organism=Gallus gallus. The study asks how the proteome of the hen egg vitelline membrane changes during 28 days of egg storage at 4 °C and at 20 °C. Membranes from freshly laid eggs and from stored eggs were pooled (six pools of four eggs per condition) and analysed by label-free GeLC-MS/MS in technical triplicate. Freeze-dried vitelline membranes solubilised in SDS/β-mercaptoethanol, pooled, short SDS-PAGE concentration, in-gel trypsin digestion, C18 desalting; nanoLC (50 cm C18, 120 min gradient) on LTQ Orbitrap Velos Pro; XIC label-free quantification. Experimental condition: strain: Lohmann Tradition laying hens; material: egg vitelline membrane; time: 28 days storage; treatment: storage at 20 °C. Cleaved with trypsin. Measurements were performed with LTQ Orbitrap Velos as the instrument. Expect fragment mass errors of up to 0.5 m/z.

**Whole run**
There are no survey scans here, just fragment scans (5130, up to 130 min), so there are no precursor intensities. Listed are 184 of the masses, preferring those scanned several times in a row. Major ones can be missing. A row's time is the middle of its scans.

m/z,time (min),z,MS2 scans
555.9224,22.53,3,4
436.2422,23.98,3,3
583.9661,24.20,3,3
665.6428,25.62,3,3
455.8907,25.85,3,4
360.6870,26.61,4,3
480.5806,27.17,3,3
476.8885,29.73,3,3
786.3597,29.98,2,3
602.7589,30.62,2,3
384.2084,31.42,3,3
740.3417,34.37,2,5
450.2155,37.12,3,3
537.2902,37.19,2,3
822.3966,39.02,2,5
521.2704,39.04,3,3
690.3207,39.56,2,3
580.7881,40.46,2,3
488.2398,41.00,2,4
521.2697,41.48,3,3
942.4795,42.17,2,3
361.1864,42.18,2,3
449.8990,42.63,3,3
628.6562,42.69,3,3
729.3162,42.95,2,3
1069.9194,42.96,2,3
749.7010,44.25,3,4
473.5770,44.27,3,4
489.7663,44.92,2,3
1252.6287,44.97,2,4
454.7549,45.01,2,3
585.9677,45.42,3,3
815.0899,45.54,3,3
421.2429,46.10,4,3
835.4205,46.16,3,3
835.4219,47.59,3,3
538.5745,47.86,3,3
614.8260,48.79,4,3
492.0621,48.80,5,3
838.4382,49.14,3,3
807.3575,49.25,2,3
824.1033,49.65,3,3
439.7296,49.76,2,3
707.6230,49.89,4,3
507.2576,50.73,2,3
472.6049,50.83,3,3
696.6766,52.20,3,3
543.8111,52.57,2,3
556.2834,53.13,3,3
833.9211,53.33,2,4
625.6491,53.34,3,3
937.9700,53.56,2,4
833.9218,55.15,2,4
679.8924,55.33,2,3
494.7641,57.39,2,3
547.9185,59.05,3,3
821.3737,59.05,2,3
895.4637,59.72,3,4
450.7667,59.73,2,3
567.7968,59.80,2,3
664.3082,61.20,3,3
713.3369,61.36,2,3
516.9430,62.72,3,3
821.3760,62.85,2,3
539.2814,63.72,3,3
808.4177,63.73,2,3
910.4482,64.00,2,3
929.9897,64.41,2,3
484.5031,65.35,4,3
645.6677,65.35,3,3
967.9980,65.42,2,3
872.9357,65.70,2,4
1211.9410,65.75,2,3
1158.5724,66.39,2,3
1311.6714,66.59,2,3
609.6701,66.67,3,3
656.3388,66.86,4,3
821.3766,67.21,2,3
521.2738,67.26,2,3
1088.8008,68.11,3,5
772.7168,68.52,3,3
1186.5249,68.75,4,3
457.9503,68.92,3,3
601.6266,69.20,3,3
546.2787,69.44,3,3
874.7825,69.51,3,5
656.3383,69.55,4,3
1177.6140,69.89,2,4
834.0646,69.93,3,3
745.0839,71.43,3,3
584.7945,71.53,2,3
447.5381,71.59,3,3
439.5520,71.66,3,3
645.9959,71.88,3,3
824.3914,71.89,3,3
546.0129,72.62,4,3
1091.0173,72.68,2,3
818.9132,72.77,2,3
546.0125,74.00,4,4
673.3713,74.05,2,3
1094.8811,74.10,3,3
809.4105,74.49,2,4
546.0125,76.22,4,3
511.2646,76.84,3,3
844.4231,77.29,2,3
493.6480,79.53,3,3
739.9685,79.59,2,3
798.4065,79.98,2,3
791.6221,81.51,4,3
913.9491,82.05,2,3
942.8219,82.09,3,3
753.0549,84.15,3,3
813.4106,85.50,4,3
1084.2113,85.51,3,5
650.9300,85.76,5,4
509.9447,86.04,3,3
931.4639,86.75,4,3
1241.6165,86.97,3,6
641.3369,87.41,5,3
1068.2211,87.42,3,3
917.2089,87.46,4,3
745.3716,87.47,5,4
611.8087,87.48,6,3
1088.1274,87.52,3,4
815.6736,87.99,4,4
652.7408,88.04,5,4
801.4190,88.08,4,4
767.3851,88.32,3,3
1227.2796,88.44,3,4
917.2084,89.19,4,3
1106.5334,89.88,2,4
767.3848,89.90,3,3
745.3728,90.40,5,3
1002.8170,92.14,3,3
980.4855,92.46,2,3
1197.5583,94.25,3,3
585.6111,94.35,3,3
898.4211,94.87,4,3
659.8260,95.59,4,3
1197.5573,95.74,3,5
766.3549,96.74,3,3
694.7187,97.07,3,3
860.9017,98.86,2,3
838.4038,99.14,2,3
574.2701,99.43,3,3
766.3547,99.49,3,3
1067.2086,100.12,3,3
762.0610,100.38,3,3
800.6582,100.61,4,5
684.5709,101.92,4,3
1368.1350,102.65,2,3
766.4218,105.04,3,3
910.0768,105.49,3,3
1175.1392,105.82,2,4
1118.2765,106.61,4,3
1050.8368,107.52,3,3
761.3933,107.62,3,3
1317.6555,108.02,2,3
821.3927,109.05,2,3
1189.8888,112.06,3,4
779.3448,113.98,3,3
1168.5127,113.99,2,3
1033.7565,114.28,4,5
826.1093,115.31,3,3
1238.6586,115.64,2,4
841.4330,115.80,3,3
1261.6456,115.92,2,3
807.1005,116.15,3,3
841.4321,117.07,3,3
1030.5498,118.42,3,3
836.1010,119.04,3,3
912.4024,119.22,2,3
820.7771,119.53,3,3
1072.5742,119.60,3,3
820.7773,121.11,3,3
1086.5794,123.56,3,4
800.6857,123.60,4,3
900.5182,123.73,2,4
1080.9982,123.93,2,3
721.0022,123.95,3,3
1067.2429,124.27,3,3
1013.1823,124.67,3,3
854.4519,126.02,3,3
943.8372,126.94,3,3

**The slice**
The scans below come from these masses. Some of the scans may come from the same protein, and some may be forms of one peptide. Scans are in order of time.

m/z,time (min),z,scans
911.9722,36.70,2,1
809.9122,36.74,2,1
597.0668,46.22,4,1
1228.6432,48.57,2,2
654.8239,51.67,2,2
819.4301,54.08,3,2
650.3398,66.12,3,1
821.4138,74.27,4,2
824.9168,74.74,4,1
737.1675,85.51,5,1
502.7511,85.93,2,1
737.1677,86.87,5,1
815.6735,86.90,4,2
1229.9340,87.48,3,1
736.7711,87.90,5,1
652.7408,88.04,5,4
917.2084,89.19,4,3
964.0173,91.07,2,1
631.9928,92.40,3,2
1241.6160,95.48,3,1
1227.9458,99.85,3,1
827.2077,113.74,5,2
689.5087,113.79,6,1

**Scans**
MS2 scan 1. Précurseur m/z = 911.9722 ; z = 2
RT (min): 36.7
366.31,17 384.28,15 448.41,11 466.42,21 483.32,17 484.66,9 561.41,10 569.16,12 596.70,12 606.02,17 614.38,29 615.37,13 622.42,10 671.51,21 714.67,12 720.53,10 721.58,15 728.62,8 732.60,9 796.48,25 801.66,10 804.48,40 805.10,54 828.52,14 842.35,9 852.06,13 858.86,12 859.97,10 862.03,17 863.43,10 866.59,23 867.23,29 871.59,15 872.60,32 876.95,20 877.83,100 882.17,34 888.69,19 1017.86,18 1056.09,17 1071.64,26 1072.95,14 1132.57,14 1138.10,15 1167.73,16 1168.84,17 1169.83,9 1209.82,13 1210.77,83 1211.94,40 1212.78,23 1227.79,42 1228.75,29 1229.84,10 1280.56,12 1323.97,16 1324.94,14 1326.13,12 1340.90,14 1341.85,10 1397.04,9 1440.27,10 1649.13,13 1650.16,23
Fragment assignments: 366.31 b4-H2O; 384.28 b4; 466.42 b5-NH3; 483.32 b5; 596.70 b6; 720.53 y11++; 728.62 y5; 804.48 y13++; 871.59 y6-NH3; 888.69 y6; 1017.86 y7; 1209.82 y9-H2O; 1210.77 y9-NH3; 1211.94 y9-NH3 13C; 1227.79 y9; 1228.75 y9 13C; 1340.90 y10; 1341.85 y10 13C; 1649.13 b14
Call: TNPAVIPIEC(cam)HYPRR [firm]
From: Zona pellucida sperm-binding protein 3 (ZP3, P79762)

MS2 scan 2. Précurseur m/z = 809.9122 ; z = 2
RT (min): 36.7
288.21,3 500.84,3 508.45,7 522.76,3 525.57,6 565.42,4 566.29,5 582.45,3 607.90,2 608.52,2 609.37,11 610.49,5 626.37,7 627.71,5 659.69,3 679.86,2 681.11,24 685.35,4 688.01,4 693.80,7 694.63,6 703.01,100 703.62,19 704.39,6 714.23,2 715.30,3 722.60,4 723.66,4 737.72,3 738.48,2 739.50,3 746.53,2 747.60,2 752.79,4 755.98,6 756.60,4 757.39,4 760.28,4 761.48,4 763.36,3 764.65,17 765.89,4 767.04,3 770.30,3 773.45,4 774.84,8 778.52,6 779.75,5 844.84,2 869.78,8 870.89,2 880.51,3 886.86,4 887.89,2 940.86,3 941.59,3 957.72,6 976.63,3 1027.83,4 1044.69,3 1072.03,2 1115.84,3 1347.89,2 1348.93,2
Fragment assignments: 508.45 y4-NH3; 525.57 y4; 609.37 y5-NH3; 610.49 y5-NH3 13C; 626.37 y5; 703.01 y12++; 722.60 y6-NH3; 739.50 y6; 869.78 y7-NH3; 870.89 y7-NH3 13C; 880.51 b8; 957.72 y8; 1044.69 y9; 1347.89 b12; 1348.93 b12 13C
Call: VDD(cam)TSSAFITPRPR [fair]
From: Zona pellucida sperm-binding protein 3 (ZP3, P79762), if the peptide is right

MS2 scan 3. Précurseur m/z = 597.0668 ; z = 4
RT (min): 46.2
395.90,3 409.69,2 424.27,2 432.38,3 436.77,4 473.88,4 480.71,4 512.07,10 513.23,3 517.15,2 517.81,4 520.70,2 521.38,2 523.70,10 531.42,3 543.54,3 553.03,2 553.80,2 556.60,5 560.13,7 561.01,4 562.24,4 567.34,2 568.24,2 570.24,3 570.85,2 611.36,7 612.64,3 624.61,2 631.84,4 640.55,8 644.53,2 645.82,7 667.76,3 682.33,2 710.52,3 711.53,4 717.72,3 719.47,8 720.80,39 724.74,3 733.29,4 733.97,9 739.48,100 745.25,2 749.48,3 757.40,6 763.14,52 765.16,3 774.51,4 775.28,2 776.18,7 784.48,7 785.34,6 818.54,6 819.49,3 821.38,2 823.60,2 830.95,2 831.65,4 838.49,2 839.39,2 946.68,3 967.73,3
Fragment assignments: 512.07 y9++ or y4; 523.70 y13+++; 611.36 y5; 710.52 y6; 719.47 b8; 720.80 y12++; 739.48 y20+++; 763.14 y21+++; 818.54 b9; 819.49 b9 13C; 823.60 y7; 946.68 b10
Call: VAGSHPVAVQC(cam)QEAQLVVTVHR [firm]
From: Zona pellucida sperm-binding protein 3 (ZP3, P79762)

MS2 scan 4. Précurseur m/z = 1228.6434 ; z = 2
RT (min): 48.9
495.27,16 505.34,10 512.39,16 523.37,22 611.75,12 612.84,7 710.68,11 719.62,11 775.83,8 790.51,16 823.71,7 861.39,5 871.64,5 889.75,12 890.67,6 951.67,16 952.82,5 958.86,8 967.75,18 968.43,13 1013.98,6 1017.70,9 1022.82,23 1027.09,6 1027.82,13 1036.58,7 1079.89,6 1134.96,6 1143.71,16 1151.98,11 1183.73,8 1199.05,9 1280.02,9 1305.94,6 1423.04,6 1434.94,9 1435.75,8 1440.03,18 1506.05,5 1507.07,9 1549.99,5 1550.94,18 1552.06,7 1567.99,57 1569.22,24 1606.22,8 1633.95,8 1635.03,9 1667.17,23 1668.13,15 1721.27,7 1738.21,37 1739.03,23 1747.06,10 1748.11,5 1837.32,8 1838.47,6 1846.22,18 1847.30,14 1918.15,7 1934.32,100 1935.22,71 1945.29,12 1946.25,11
Compared with scan 3, the neutral mass is about 71.03 Da heavier. Shared peaks include that scan's y5, y6 and y7. Shifted by that mass: scan 3's b9 to 889.75 (b10 here), b10 to 1017.70 (b11 here).
Fragment assignments: 523.37 b6; 611.75 y5; 710.68 y6; 719.62 b8; 775.83 y13-H2O++; 823.71 y7; 871.64 b10-H2O; 889.75 b10; 890.67 b10 13C; 958.86 y17-H2O++; 967.75 y17++; 1017.70 b11; 1022.82 y9; 1079.89 y19++; 1143.71 y21++; 1151.98 y10; 1280.02 y11; 1305.94 b13; 1423.04 y12-NH3; 1434.94 b14; 1435.75 b14 13C; 1440.03 y12; 1506.05 b15; 1549.99 y13-H2O; 1550.94 y13-NH3; 1552.06 y13-NH3 13C; 1567.99 y13; 1633.95 b16; 1635.03 b16 13C; 1667.17 y14; 1668.13 y14 13C; 1721.27 y15-NH3; 1738.21 y15; 1739.03 y15 13C; 1747.06 b17; 1748.11 b17 13C; 1837.32 y16; 1838.47 y16 13C; 1846.22 b18; 1847.30 b18 13C; 1934.32 y17; 1935.22 y17 13C; 1945.29 b19; 1946.25 b19 13C
Call: AVAGSHPVAVQC(cam)QEAQLVVTVHR [firm]
From: Zona pellucida sperm-binding protein 3 (ZP3, P79762)

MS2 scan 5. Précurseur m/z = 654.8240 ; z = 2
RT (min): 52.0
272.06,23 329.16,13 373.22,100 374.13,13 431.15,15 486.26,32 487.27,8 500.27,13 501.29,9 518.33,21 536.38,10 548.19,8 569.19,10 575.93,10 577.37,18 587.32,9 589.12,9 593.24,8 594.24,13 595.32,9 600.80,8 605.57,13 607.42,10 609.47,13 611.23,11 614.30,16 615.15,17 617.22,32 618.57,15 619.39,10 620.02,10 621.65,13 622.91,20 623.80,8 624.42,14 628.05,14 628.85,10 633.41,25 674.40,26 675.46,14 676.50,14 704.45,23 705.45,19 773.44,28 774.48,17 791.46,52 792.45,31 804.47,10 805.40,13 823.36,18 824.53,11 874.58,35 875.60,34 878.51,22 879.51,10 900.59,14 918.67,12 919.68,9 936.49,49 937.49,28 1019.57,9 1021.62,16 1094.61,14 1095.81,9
Fragment assignments: 272.06 y2; 373.22 y3; 374.13 y3 13C; 431.15 b4; 486.26 y4; 487.27 y4 13C; 500.27 b5-H2O; 518.33 b5; 587.32 b6-H2O; 633.41 y5; 704.45 y6; 773.44 y7-H2O; 791.46 y7; 792.45 y7 13C; 805.40 b8-H2O; 823.36 b8; 824.53 b8 13C; 878.51 y8; 879.51 y8 13C; 936.49 b9; 937.49 b9 13C; 1019.57 b10-H2O; 1094.61 y10; 1095.81 y10 13C
Call: VDDTSSAFITPR [firm]
From: Zona pellucida sperm-binding protein 3 (ZP3, P79762)

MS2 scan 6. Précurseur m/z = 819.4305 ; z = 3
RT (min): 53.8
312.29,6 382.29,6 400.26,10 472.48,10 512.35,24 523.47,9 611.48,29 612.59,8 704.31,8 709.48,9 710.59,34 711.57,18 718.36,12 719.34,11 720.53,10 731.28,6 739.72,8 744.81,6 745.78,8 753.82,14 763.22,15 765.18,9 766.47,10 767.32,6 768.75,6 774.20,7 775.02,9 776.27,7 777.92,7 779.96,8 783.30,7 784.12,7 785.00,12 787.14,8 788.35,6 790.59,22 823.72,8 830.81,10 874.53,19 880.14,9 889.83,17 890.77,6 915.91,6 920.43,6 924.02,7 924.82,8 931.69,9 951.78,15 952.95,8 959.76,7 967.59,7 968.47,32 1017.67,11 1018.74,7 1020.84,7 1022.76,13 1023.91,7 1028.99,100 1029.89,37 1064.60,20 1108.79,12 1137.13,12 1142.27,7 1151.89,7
Same neutral mass as scan 4, at another charge, but 5 min later. Recurring here: scan 4's b6, b11, y5, y6, y7, y9, y10 and y17++.
Fragment assignments: 312.29 y2; 512.35 y4; 523.47 b6; 611.48 y5; 612.59 y5 13C; 710.59 y6; 711.57 y6 13C; 753.82 b15++; 763.22 y21+++; 790.59 b9; 823.72 y7; 951.78 y8; 952.95 y8 13C; 967.59 y17++; 1017.67 b11; 1018.74 b11 13C; 1022.76 y9; 1151.89 y10
Call: AVAGSHPVAVQC(cam)QEAQLVVTVHR [firm]
From: Zona pellucida sperm-binding protein 3 (ZP3, P79762)

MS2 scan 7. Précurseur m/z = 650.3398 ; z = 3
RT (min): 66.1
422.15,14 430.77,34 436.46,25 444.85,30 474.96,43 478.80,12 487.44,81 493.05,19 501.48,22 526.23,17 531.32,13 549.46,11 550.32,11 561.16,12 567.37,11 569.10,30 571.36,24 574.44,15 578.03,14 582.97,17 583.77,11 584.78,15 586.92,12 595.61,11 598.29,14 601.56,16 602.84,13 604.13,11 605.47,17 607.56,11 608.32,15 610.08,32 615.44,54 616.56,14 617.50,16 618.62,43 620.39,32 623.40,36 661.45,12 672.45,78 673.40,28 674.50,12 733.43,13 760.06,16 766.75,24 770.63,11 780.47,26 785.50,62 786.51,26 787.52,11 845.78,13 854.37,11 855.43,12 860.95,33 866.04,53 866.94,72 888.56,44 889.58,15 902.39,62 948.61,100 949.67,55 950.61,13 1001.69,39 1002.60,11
Fragment assignments: 444.85 b8++; 474.96 y7++; 501.48 b9++; 531.32 y8++; 571.36 y4; 582.97 b10++; 661.45 b6; 672.45 y5; 673.40 y5 13C; 785.50 y6; 786.51 y6 13C; 845.78 b14++; 866.04 y14++; 888.56 b8; 889.58 b8 13C; 902.39 b15++; 948.61 y7; 949.67 y7 13C; 1001.69 b9; 1002.60 b9 13C
Call: FAGDNRNLIYITC(pam)HLK [fair]
From: Zona pellucida sperm-binding protein 3 (ZP3, P79762), if the peptide is right

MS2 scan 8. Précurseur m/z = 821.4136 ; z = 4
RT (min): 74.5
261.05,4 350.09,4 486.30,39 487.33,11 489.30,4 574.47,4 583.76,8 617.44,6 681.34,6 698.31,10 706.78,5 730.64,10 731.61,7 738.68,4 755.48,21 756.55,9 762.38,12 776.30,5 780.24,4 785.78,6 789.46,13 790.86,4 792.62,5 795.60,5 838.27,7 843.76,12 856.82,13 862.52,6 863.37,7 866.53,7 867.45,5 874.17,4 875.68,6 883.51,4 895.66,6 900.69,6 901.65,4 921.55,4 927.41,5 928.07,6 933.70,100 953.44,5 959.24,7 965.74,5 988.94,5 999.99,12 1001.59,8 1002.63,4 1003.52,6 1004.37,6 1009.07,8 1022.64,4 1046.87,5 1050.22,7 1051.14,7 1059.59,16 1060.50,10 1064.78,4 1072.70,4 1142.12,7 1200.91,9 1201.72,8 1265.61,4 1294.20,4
Fragment assignments: 261.05 y2; 486.30 y4; 487.33 y4 13C; 583.76 y11++; 698.31 y6; 755.48 y7; 756.55 y7 13C; 843.76 b22+++; 856.82 b23-H2O+++ or b23-NH3+++; 866.53 y8-NH3; 883.51 y8; 999.99 b17-H2O++ or b17-NH3++; 1001.59 b9; 1002.63 b9 13C; 1200.91 b21++
Call: FAGDNRNLIYITC(cam)HLKVTPADQGPDPQNK [firm]
From: Zona pellucida sperm-binding protein 3 (ZP3, P79762)

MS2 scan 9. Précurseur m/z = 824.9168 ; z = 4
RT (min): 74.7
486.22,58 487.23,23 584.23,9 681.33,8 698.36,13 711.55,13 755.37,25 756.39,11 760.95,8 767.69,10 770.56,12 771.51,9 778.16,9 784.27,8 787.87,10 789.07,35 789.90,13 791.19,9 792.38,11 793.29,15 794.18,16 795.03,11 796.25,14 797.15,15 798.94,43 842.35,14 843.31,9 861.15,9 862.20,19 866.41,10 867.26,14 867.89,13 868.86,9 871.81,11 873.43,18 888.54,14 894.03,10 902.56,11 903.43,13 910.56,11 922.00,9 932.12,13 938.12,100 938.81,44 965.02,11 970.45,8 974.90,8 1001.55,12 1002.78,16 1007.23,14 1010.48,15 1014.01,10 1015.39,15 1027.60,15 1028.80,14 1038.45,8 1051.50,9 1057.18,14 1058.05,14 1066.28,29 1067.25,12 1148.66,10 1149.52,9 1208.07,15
Fragment assignments: 486.22 y4; 698.36 y6; 755.37 y7; 756.39 y7 13C; 888.54 b8; 938.12 b25+++; 1001.55 b9; 1010.48 y18++; 1066.28 b18++
Call: FAGDNRNLIYITC(cam)HLK(me)VTPADQGPDPQNK [speculative]
From: Zona pellucida sperm-binding protein 3 (ZP3, P79762), if the peptide is right

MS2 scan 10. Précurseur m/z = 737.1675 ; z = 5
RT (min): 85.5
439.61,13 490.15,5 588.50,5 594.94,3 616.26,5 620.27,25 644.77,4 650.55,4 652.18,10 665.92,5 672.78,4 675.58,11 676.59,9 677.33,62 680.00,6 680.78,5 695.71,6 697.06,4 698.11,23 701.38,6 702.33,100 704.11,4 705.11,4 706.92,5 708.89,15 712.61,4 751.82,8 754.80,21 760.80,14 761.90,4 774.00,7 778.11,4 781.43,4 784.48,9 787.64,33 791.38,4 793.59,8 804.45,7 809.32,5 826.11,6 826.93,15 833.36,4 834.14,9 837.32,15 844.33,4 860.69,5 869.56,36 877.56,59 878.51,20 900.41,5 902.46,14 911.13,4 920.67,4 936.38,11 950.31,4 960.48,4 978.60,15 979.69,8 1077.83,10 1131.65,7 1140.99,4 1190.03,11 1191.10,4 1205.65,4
Fragment assignments: 439.61 y7++; 760.80 b22+++; 869.56 b25+++; 877.56 y7; 878.51 y7 13C; 902.46 b26+++; 978.60 y8; 979.69 y8 13C; 1077.83 y9; 1190.03 b23++
Call: HSSLNAAHNTVTFAAGLH(ox)EC(cam)GSVVQVTPDTLIYR [speculative]; or H(ox)SSLNAAHNTVTFAAGLHEC(cam)GSVVQVTPDTLIYR [speculative]
From: Zona pellucida sperm-binding protein 3 (ZP3, P79762), if the peptide is right

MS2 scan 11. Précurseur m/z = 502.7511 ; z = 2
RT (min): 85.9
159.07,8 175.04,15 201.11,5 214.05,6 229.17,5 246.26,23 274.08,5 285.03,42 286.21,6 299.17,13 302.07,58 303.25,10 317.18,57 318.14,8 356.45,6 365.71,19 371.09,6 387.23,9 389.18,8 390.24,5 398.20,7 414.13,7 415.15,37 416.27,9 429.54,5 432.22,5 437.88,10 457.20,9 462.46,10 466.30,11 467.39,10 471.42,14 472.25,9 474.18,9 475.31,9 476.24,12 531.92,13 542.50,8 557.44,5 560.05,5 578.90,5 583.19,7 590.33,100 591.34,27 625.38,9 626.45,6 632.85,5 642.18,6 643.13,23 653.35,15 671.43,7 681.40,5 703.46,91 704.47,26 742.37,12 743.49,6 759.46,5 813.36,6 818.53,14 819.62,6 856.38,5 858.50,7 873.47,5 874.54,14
Fragment assignments: 175.04 y1; 229.17 y2-NH3; 246.26 y2; 274.08 a2; 299.17 y3-H2O; 302.07 b2; 317.18 y3; 387.23 a3; 415.15 b3; 416.27 b3 13C; 590.33 y5; 591.34 y5 13C; 703.46 y6; 704.47 y6 13C; 759.46 b6; 818.53 y7; 819.62 y7 13C
Call: WDISWAAR [firm]
From: Zona pellucida sperm-binding protein 3 (ZP3, P79762)

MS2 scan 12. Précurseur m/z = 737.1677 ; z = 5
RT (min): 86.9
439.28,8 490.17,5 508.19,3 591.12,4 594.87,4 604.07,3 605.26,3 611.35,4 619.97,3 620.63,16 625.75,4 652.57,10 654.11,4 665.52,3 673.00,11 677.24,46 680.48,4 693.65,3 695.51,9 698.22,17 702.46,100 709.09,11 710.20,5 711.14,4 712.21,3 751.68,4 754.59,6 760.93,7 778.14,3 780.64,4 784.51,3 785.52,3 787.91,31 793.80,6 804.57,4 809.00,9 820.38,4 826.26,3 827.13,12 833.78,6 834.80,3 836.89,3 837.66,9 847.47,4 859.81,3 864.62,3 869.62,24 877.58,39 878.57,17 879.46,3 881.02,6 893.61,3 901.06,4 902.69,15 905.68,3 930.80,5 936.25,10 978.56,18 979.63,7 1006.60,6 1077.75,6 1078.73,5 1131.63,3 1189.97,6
Fragment assignments: nothing assigned
Call: no reliable match

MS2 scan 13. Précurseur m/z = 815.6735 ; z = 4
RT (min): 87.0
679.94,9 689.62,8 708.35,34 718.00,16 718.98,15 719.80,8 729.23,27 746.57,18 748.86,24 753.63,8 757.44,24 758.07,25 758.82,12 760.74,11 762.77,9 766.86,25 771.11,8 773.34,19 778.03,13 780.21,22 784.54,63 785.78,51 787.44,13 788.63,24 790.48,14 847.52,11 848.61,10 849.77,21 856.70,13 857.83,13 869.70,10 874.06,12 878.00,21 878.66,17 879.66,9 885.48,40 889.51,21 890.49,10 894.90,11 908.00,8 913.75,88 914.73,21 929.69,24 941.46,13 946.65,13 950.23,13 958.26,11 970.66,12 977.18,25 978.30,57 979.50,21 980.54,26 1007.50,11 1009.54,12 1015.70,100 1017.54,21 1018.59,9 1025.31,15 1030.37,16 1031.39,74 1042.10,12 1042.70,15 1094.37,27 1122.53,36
Fragment assignments: 753.63 b15++; 790.48 b9; 874.06 b17++; 878.00 y15++; 889.51 b10; 890.49 b10 13C; 913.75 y16++; 978.30 y17++; 1017.54 b11; 1018.59 b11 13C; 1042.10 y18++; 1122.53 y19++
Call: AVAGSHPVAVQC(cam)QEAQLVVTVH(cam)RDLFGTGR [speculative]; or AVAGSHPVAVQC(cam)QEAQLVVTVHRD(cam)LFGTGR [speculative]
From: Zona pellucida sperm-binding protein 3 (ZP3, P79762), if the peptide is right

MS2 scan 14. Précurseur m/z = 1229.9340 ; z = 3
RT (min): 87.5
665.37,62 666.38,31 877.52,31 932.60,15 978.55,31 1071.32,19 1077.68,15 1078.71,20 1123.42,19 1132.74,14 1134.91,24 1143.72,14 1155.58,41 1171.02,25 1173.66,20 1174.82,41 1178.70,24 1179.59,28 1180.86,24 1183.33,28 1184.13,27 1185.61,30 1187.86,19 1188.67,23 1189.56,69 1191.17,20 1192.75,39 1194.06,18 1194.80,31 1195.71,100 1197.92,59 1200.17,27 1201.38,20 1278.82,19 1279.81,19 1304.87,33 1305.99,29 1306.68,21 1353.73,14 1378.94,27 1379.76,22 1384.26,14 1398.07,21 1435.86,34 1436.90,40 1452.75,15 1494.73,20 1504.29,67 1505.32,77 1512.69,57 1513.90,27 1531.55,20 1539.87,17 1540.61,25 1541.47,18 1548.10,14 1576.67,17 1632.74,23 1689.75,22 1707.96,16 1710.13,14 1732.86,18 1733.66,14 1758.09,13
Fragment assignments: 665.37 y5; 666.38 y5 13C; 877.52 y7; 932.60 b9; 978.55 y8; 1071.32 b20++; 1077.68 y9; 1132.74 b11; 1155.58 y32+++; 1188.67 y10-NH3; 1192.75 b23++; 1278.82 y23++; 1304.87 y11; 1305.99 y11 13C; 1378.94 y25++; 1435.86 y26++; 1494.73 a15; 1504.29 y27++; 1512.69 b29++; 1539.87 y28++; 1548.10 y14; 1632.74 y30++; 1707.96 y15
Call: HSSLNAAHNTVTFAAGLHEC(cam)GSVVQVTPDTLIYR, carrying a sodium ion in place of a proton (+21.982 Da) at an undetermined site [tentative]
From: Zona pellucida sperm-binding protein 3 (ZP3, P79762), if the peptide is right

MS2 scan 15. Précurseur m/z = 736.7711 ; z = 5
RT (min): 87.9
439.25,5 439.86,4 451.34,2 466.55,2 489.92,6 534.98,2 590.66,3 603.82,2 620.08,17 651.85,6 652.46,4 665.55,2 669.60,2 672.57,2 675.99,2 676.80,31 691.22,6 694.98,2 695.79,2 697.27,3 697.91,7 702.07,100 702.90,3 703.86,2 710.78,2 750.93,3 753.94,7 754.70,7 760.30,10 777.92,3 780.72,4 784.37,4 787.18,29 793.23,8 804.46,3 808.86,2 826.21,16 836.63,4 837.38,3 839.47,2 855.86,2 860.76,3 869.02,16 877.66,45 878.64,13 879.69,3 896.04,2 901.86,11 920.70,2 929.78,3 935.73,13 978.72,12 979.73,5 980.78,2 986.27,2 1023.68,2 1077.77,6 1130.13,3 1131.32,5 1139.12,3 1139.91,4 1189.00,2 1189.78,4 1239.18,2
Fragment assignments: 665.55 y5; 780.72 y6; 787.18 b23-H2O+++ or b23-NH3+++; 826.21 b24+++; 877.66 y7; 878.64 y7 13C; 901.86 b26+++; 978.72 y8; 979.73 y8 13C; 1077.77 y9; 1139.12 b22++
Call: HSSLNAAHNTVTFAAGLHEC(pam)GSVVQVTPDTLIYR [speculative]
From: Zona pellucida sperm-binding protein 3 (ZP3, P79762), if the peptide is right

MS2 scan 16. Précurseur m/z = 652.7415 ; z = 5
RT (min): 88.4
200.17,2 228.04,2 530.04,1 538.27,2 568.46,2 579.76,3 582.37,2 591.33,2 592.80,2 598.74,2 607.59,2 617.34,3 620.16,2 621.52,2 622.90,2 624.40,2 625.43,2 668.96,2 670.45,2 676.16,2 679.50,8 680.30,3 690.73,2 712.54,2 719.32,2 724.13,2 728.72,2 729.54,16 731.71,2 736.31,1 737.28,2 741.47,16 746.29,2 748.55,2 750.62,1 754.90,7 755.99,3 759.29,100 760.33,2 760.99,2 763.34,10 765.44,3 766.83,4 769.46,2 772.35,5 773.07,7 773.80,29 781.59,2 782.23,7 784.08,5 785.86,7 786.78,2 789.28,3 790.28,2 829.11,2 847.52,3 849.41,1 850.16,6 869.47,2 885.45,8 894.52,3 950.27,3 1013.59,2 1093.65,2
Fragment assignments: 200.17 a2; 679.50 y12++; 759.29 b8-NH3; 760.33 b8-NH3 13C; 765.44 y7; 773.80 b15-NH3++; 847.52 b9
Call: (cam)-AVAGSHPVAVQC(cam)QEAQLVVTVHRDLFGTGR [speculative]; or AVAGSH(cam)PVAVQC(cam)QEAQLVVTVHRDLFGTGR [speculative]
From: Zona pellucida sperm-binding protein 3 (ZP3, P79762), if the peptide is right

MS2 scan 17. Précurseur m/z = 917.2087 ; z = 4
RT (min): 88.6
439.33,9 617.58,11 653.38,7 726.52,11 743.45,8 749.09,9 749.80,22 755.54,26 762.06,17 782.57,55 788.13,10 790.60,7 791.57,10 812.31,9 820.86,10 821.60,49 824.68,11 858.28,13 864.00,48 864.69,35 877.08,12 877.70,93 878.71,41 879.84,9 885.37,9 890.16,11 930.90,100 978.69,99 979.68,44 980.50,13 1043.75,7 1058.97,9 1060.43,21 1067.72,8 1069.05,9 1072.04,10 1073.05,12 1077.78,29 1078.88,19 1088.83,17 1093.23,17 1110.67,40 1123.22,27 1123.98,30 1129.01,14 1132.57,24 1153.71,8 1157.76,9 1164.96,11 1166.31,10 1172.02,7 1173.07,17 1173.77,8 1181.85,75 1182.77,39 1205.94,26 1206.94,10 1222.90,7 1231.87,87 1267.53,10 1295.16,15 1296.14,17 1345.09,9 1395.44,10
Fragment assignments: 617.58 b12++; 762.06 b15++; 864.00 b25+++; 877.70 y7; 878.71 y7 13C; 930.90 b27+++; 978.69 y8; 979.68 y8 13C; 1060.43 b20++; 1077.78 y9; 1078.88 y9 13C; 1088.83 b21++; 1110.67 b32+++; 1123.22 b22-H2O++; 1164.96 b33+++; 1181.85 b23++; 1205.94 y10; 1206.94 y10 13C; 1295.16 b25++; 1345.09 b26++; 1395.44 b27++
Call: HSSLNAAHNTVTFAAGLHEC(cam)GSVVQVTPDTLIYR [firm]
From: Zona pellucida sperm-binding protein 3 (ZP3, P79762)

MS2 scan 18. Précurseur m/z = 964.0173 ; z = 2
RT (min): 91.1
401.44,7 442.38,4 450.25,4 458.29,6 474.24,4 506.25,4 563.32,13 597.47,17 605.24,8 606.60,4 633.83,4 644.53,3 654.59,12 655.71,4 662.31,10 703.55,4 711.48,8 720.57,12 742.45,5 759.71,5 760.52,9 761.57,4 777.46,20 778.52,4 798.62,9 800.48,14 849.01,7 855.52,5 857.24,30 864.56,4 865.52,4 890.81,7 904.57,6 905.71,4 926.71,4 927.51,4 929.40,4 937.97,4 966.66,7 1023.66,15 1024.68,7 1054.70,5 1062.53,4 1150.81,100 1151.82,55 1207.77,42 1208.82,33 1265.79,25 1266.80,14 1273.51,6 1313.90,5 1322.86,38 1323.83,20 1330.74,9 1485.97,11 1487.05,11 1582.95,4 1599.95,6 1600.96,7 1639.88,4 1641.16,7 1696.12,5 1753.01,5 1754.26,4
Fragment assignments: 401.44 y3; 442.38 b4; 597.47 y5; 662.31 y12++; 711.48 y6; 760.52 b6-NH3; 761.57 b6-NH3 13C; 777.46 b6; 778.52 b6 13C; 798.62 y7; 800.48 y14++; 857.24 y15++; 966.66 y9; 1150.81 y11; 1151.82 y11 13C; 1322.86 y12; 1323.83 y12 13C; 1330.74 b12; 1485.97 y13; 1487.05 y13 13C; 1582.95 y14-NH3; 1599.95 y14; 1639.88 b15; 1753.01 b16
Call: TLINYD(cam)PSPASNPVIIR [tentative]
From: Zona pellucida sperm-binding protein 3 (ZP3, P79762), if the peptide is right

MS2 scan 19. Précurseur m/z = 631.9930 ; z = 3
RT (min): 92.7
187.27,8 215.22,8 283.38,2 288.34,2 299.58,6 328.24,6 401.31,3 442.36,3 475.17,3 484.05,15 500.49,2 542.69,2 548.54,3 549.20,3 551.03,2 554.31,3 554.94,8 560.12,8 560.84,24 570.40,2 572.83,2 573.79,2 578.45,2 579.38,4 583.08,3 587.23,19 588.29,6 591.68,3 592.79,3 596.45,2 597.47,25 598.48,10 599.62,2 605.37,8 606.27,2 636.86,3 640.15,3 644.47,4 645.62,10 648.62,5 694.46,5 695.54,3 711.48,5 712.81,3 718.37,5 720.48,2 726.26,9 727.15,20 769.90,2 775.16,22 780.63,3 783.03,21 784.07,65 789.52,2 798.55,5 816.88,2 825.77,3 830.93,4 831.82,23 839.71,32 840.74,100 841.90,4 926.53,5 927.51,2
Fragment assignments: 187.27 a2; 215.22 b2; 288.34 y2; 328.24 b3; 401.31 y3; 442.36 b4; 484.05 y9++; 500.49 y4; 587.23 b5-H2O; 597.47 y5; 598.48 y5 13C; 605.37 b5; 606.27 b5 13C; 645.62 y12++; 711.48 y6; 726.26 b6-H2O; 727.15 y13++; 775.16 y14-H2O++; 784.07 y14++; 798.55 y7; 840.74 y15++
Call: TLINYDPSPASNPVIIR with an aluminium ion in place of three protons (+23.958 Da) (unlocalised) [good]
From: Zona pellucida sperm-binding protein 3 (ZP3, P79762)

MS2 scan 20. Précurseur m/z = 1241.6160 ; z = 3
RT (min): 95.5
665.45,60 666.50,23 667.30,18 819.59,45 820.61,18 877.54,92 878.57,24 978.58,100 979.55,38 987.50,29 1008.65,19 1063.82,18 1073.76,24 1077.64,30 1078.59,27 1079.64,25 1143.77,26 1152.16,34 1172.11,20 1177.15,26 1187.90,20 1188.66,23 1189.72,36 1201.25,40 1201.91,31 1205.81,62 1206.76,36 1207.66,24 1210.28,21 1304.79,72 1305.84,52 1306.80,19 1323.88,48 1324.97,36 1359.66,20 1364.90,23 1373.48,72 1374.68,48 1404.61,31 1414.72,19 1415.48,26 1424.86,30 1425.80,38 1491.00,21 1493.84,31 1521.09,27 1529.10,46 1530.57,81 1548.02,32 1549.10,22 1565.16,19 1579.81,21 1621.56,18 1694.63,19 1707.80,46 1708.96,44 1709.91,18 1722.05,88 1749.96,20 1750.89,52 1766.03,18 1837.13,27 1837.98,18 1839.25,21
Fragment assignments: 665.45 y5; 666.50 y5 13C; 877.54 y7; 878.57 y7 13C; 978.58 y8; 979.55 y8 13C; 987.50 y17++; 1008.65 b19++; 1063.82 y19-H2O++; 1077.64 y9; 1143.77 y21++; 1177.15 y33+++; 1188.66 y10-NH3; 1189.72 b11; 1201.25 b23-H2O++; 1205.81 y10; 1206.76 y10 13C; 1210.28 b23++; 1304.79 y11; 1305.84 y11 13C; 1323.88 b25++; 1373.48 b26++; 1414.72 b27-H2O++; 1424.86 y26++; 1491.00 y13; 1529.10 y28++; 1548.02 y14; 1549.10 y14 13C; 1579.81 b15; 1621.56 y30++; 1707.80 y15; 1708.96 y15 13C; 1749.96 b17; 1766.03 b33-H2O++; 1837.13 y16; 1837.98 y16 13C
Call: H(cam)SSLNAAHNTVTFAAGLHEC(cam)GSVVQVTPDTLIYR [tentative]; or HSSLNAAH(cam)NTVTFAAGLHEC(cam)GSVVQVTPDTLIYR [speculative]; or (cam)-HSSLNAAHNTVTFAAGLHEC(cam)GSVVQVTPDTLIYR [speculative]
From: Zona pellucida sperm-binding protein 3 (ZP3, P79762), if the peptide is right

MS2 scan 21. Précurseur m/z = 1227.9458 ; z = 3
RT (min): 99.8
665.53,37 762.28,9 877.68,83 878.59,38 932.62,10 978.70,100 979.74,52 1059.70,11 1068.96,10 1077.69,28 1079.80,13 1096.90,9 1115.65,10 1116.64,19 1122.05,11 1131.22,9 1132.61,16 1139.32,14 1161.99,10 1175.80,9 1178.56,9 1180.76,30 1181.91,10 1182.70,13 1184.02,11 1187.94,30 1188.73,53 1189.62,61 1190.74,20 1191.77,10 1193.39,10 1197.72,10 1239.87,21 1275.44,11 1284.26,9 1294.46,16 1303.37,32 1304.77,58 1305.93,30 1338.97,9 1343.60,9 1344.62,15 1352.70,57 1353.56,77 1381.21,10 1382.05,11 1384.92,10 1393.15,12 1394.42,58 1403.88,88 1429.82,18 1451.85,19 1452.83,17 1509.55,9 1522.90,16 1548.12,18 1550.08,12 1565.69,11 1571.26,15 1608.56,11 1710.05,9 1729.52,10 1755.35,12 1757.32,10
Fragment assignments: 665.53 y5; 762.28 b15++ or y21-H2O+++; 877.68 y7; 878.59 y7 13C; 932.62 b9; 978.70 y8; 979.74 y8 13C; 1077.69 y9; 1096.90 b21++; 1115.65 b11-NH3 or b32+++; 1131.22 b22-H2O++; 1132.61 b11; 1180.76 b23-H2O++; 1182.70 y33+++; 1188.73 y10-NH3; 1189.62 b23++; 1294.46 b25-H2O++; 1303.37 b25++; 1304.77 y11; 1305.93 y11 13C; 1352.70 b26++; 1394.42 b27-H2O++; 1403.88 y12; 1451.85 b14 or b28++; 1509.55 b29++; 1522.90 b15; 1548.12 y14; 1729.52 y32++
Call: HSSLNAAHNTVTFAAGLH(ox)EC(cam)GSVVQVTPDTLIYR [speculative]
From: Zona pellucida sperm-binding protein 3 (ZP3, P79762), if the peptide is right

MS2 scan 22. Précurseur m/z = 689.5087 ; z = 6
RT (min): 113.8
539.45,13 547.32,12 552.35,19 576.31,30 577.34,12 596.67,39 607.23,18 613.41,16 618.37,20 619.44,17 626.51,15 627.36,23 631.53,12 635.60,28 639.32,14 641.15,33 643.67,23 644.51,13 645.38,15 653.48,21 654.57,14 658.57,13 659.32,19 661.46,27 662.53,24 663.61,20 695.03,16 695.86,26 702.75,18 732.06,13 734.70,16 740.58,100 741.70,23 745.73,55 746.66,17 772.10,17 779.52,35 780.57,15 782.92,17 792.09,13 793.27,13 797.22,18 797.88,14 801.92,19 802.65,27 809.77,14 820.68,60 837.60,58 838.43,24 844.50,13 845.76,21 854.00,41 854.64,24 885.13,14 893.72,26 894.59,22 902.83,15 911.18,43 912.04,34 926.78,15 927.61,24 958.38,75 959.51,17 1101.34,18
Fragment assignments: 576.31 y10++; 792.09 b13++; 820.68 b14++; 854.00 y15++; 958.38 b16++
Call: LM(ox)SDDWSTERPFTGFQLGDILNIQAEVSTENHVPLR [good]
From: Zona pellucida sperm-binding protein 3 (ZP3, P79762)

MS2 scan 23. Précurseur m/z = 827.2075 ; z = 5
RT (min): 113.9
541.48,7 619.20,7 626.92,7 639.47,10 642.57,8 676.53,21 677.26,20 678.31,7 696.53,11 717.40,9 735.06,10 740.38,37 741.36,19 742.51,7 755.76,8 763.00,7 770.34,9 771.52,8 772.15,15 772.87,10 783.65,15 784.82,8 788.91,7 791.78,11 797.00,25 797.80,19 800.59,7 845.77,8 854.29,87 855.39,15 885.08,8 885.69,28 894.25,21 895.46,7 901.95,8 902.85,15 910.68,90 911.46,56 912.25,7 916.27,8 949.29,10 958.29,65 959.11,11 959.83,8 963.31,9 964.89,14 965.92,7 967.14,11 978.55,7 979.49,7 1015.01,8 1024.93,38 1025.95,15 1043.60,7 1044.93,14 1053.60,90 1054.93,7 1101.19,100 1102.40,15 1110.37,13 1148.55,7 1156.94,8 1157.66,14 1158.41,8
Same neutral mass as scan 22, at another charge and at about the same time. Shared peaks include scan 22's b13++, b16++ and y15++.
Fragment assignments: 676.53 y12++; 717.40 y6-H2O; 740.38 y20+++ or y13++; 791.78 b13++; 797.00 y14++; 854.29 y15++; 910.68 y16++; 958.29 b16++; 967.14 y17++; 1024.93 y18++; 1156.94 b20++
Call: LM(ox)SDDWSTERPFTGFQLGDILNIQAEVSTENHVPLR [good]
From: Zona pellucida sperm-binding protein 3 (ZP3, P79762)

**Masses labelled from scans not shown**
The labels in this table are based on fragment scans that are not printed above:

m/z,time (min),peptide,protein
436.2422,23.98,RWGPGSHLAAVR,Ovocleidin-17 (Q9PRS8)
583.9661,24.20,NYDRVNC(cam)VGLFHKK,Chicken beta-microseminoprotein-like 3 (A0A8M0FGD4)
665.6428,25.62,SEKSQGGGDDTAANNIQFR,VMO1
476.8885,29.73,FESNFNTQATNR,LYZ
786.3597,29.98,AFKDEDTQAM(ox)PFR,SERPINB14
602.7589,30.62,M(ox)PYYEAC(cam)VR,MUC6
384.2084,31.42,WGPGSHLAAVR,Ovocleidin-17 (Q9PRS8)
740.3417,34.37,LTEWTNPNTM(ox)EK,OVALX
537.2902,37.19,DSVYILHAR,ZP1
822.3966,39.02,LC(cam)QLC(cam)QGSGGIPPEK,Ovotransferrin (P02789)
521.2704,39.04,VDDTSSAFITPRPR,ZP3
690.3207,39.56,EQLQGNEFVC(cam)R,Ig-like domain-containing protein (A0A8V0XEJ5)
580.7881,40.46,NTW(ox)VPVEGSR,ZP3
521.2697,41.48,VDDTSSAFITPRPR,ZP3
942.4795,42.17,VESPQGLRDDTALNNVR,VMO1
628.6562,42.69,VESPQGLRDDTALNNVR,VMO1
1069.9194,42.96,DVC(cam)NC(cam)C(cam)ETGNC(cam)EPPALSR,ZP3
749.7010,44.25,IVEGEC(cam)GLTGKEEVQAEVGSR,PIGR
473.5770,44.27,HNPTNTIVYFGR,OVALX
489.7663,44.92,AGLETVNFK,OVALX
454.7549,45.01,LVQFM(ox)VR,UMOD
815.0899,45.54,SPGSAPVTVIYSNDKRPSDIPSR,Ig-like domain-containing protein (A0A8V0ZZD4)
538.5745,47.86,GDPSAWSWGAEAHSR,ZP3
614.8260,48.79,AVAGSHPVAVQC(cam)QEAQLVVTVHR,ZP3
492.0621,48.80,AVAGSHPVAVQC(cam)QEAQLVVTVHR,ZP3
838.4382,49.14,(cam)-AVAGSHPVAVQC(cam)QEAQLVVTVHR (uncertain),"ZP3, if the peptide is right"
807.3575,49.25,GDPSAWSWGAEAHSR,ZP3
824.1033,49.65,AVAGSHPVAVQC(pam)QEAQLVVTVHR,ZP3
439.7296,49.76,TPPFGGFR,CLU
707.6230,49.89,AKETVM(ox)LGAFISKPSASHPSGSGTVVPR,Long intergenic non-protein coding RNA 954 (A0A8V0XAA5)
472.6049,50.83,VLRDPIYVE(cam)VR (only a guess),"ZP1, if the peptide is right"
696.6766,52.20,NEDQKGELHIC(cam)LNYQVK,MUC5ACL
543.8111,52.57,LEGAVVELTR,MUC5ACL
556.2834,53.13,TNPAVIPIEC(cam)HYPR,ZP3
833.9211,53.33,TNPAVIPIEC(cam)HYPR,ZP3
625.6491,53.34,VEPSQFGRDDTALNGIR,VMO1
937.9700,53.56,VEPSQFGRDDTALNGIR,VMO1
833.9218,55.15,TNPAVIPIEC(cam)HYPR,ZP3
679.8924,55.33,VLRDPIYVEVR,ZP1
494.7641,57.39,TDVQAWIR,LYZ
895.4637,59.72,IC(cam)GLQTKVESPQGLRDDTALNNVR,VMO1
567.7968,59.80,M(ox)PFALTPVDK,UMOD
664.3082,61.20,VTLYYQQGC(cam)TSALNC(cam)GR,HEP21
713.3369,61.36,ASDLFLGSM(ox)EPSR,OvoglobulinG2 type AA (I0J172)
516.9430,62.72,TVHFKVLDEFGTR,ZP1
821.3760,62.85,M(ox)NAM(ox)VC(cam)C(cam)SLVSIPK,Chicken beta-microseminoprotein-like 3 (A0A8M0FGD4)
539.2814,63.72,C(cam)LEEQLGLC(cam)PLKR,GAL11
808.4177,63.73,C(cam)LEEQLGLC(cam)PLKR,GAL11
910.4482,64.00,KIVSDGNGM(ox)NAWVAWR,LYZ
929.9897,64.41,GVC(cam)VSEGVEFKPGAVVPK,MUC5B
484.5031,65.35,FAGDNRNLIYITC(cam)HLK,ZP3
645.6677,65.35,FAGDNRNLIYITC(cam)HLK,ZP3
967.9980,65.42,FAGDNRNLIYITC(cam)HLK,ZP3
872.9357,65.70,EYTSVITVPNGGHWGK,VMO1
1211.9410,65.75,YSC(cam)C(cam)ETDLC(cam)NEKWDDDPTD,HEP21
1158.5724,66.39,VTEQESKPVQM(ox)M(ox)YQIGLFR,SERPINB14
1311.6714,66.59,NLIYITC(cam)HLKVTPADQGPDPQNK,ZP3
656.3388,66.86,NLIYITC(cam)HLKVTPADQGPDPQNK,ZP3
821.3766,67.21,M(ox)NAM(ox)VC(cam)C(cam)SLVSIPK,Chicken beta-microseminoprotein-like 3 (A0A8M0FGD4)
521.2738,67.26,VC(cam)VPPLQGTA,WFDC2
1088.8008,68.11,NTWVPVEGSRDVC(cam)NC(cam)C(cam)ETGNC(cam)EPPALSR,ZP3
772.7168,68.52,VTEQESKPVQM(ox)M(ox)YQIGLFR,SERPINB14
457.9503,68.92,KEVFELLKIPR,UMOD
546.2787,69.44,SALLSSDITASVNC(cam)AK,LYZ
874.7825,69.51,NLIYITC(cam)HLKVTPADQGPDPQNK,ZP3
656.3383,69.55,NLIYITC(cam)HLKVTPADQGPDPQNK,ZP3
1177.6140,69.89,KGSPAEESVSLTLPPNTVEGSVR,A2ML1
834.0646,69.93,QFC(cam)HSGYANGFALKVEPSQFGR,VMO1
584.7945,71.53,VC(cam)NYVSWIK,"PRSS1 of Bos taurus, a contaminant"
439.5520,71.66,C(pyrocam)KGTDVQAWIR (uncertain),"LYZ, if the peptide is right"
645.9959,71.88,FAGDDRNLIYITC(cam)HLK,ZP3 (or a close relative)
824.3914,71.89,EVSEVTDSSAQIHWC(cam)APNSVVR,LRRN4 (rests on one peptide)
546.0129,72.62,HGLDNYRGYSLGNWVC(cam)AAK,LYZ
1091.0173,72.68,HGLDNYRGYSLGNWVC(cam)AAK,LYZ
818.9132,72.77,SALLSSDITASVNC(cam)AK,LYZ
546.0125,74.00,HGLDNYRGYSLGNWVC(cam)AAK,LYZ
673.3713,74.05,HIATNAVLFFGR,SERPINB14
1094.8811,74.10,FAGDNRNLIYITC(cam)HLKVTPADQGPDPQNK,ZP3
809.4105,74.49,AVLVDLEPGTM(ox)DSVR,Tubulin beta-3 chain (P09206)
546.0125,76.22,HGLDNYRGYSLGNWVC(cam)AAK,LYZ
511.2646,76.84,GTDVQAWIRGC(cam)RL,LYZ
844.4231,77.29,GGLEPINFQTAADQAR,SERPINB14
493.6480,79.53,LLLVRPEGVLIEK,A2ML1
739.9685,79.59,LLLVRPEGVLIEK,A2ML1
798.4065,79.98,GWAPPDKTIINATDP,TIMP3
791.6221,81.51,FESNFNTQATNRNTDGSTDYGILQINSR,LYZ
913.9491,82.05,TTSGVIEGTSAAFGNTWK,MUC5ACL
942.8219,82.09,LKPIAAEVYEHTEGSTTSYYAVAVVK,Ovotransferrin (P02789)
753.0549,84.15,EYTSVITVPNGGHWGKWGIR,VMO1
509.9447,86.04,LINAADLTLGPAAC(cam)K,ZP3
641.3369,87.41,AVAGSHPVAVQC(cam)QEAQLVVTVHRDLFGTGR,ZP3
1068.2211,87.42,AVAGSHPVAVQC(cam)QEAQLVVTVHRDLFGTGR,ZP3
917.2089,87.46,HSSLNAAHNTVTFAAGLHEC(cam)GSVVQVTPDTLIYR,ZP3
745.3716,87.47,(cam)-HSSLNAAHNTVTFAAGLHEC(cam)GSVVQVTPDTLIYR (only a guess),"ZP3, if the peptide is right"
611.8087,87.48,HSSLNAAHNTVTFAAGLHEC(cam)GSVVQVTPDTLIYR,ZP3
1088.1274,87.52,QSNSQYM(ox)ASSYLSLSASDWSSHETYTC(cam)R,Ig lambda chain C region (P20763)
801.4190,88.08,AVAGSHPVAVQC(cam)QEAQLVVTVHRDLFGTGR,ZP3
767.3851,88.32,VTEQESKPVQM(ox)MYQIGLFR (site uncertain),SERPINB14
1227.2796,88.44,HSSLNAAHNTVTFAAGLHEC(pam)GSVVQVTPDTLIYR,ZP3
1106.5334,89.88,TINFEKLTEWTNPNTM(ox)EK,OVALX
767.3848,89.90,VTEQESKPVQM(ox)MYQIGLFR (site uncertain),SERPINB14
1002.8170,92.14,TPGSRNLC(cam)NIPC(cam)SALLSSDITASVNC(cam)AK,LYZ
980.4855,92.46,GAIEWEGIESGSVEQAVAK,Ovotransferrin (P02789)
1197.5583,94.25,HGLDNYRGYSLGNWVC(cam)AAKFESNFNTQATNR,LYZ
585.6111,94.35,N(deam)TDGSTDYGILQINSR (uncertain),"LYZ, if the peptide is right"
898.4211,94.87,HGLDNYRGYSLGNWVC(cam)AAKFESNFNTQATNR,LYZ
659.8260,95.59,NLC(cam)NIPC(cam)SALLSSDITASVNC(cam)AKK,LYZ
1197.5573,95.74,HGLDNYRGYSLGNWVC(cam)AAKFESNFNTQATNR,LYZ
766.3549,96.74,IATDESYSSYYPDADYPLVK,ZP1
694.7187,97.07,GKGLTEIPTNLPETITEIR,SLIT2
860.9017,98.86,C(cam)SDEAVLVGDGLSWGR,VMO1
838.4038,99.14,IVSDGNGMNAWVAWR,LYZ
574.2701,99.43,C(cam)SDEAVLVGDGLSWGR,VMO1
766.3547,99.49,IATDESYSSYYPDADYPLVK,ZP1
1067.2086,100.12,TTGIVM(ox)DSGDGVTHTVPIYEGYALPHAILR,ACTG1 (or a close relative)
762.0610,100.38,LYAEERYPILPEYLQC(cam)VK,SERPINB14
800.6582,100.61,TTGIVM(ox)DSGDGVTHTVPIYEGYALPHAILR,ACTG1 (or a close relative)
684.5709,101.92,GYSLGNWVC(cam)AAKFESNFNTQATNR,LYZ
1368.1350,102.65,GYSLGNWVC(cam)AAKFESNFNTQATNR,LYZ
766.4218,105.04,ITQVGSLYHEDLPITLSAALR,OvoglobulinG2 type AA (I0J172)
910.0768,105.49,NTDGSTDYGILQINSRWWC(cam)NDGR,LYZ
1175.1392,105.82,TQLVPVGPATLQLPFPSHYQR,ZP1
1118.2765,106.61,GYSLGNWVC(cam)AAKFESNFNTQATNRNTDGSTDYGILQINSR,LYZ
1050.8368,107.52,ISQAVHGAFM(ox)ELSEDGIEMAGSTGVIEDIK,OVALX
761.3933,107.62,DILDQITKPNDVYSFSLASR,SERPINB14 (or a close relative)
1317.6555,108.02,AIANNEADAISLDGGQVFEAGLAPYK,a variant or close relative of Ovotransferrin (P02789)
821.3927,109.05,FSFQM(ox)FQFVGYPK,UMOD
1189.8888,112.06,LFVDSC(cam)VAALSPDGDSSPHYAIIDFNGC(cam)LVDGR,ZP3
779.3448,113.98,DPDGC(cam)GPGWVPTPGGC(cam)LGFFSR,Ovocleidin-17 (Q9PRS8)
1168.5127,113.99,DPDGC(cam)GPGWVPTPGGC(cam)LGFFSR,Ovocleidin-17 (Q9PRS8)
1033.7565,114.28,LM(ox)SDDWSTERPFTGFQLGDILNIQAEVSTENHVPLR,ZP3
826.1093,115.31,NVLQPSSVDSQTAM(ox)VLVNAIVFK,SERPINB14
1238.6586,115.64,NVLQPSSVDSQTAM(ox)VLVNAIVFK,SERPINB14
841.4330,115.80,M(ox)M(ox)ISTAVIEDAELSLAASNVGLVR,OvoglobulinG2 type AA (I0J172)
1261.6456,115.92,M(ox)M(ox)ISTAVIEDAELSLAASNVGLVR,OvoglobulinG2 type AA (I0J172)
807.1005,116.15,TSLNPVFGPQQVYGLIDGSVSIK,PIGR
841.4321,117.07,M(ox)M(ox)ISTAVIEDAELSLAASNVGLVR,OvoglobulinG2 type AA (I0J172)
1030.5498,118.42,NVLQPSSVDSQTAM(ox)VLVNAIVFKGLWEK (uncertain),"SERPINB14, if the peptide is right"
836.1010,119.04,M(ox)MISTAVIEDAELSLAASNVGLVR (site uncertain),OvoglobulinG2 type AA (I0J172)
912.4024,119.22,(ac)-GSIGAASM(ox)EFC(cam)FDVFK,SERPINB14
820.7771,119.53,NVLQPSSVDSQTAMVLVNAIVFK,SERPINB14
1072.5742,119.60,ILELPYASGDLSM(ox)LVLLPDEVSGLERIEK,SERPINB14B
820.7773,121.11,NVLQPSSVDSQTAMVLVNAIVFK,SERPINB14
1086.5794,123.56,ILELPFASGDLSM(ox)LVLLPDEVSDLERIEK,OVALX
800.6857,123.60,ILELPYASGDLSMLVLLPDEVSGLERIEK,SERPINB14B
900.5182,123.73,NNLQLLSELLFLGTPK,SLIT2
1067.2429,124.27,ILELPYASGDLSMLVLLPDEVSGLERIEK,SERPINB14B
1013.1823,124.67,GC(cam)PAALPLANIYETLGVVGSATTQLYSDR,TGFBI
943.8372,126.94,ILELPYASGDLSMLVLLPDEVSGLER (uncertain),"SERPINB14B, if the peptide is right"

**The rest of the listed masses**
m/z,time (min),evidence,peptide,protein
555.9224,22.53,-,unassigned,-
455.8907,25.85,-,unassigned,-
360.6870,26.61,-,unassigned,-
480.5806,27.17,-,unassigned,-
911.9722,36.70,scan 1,TNPAVIPIEC(cam)HYPRR,ZP3
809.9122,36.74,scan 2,VDD(cam)TSSAFITPRPR (uncertain),"ZP3, if the peptide is right"
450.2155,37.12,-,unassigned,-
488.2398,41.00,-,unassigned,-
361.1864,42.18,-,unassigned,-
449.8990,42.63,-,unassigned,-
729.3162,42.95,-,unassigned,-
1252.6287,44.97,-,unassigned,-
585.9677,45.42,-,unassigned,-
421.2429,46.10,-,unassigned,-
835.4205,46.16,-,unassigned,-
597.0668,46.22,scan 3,VAGSHPVAVQC(cam)QEAQLVVTVHR,ZP3
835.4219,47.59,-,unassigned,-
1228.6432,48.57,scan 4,AVAGSHPVAVQC(cam)QEAQLVVTVHR,ZP3
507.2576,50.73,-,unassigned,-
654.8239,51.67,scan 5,VDDTSSAFITPR,ZP3
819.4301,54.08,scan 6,AVAGSHPVAVQC(cam)QEAQLVVTVHR,ZP3
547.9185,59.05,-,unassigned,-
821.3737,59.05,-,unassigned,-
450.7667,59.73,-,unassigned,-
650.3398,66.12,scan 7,FAGDNRNLIYITC(pam)HLK (uncertain),"ZP3, if the peptide is right"
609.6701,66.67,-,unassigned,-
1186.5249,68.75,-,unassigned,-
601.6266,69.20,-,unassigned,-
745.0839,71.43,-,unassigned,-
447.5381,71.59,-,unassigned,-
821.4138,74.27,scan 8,FAGDNRNLIYITC(cam)HLKVTPADQGPDPQNK,ZP3
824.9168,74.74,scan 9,FAGDNRNLIYITC(cam)HLK(me)VTPADQGPDPQNK (only a guess),"ZP3, if the peptide is right"
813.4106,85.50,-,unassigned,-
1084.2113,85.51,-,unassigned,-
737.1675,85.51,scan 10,HSSLNAAHNTVTFAAGLH(ox)EC(cam)GSVVQVTPDTLIYR (only a guess),"ZP3, if the peptide is right"
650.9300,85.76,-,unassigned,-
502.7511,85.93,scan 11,WDISWAAR,ZP3
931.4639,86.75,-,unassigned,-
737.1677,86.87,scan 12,unassigned,-
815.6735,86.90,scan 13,AVAGSHPVAVQC(cam)QEAQLVVTVH(cam)RDLFGTGR (only a guess),"ZP3, if the peptide is right"
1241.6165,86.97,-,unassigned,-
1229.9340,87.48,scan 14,HSSLNAAHNTVTFAAGLHEC(cam)GSVVQVTPDTLIYR with a sodium ion in place of a proton (+21.982 Da) (unlocalised) (only a guess),"ZP3, if the peptide is right"
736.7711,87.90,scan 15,HSSLNAAHNTVTFAAGLHEC(pam)GSVVQVTPDTLIYR (only a guess),"ZP3, if the peptide is right"
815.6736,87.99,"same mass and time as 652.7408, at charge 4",(cam)-AVAGSHPVAVQC(cam)QEAQLVVTVHRDLFGTGR (only a guess),"ZP3, if the peptide is right"
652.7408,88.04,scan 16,(cam)-AVAGSHPVAVQC(cam)QEAQLVVTVHRDLFGTGR (only a guess),"ZP3, if the peptide is right"
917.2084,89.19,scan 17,HSSLNAAHNTVTFAAGLHEC(cam)GSVVQVTPDTLIYR,ZP3
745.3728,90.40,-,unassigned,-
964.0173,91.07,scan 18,TLINYD(cam)PSPASNPVIIR (only a guess),"ZP3, if the peptide is right"
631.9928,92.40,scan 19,TLINYDPSPASNPVIIR + an aluminium ion in place of three protons (+23.958 Da) (site open),ZP3
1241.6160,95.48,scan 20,H(cam)SSLNAAHNTVTFAAGLHEC(cam)GSVVQVTPDTLIYR (only a guess),"ZP3, if the peptide is right"
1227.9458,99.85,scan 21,HSSLNAAHNTVTFAAGLH(ox)EC(cam)GSVVQVTPDTLIYR (only a guess),"ZP3, if the peptide is right"
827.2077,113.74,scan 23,LM(ox)SDDWSTERPFTGFQLGDILNIQAEVSTENHVPLR,ZP3
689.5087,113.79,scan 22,LM(ox)SDDWSTERPFTGFQLGDILNIQAEVSTENHVPLR,ZP3
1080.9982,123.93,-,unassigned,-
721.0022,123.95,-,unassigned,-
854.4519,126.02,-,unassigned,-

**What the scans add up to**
- Scans 1, 3, 4, 5, 6, 8, 11, 17, 19, 22 and 23: 9 peptides of Zona pellucida sperm-binding protein 3 (ZP3, P79762). These scans cover residues 24-31, 47-69, 92-157, 188-223, 257-268 and 283-311 of its 437 residues. Scans 2, 7, 9, 10, 13, 14, 15, 16, 18, 20 and 21 may belong here too.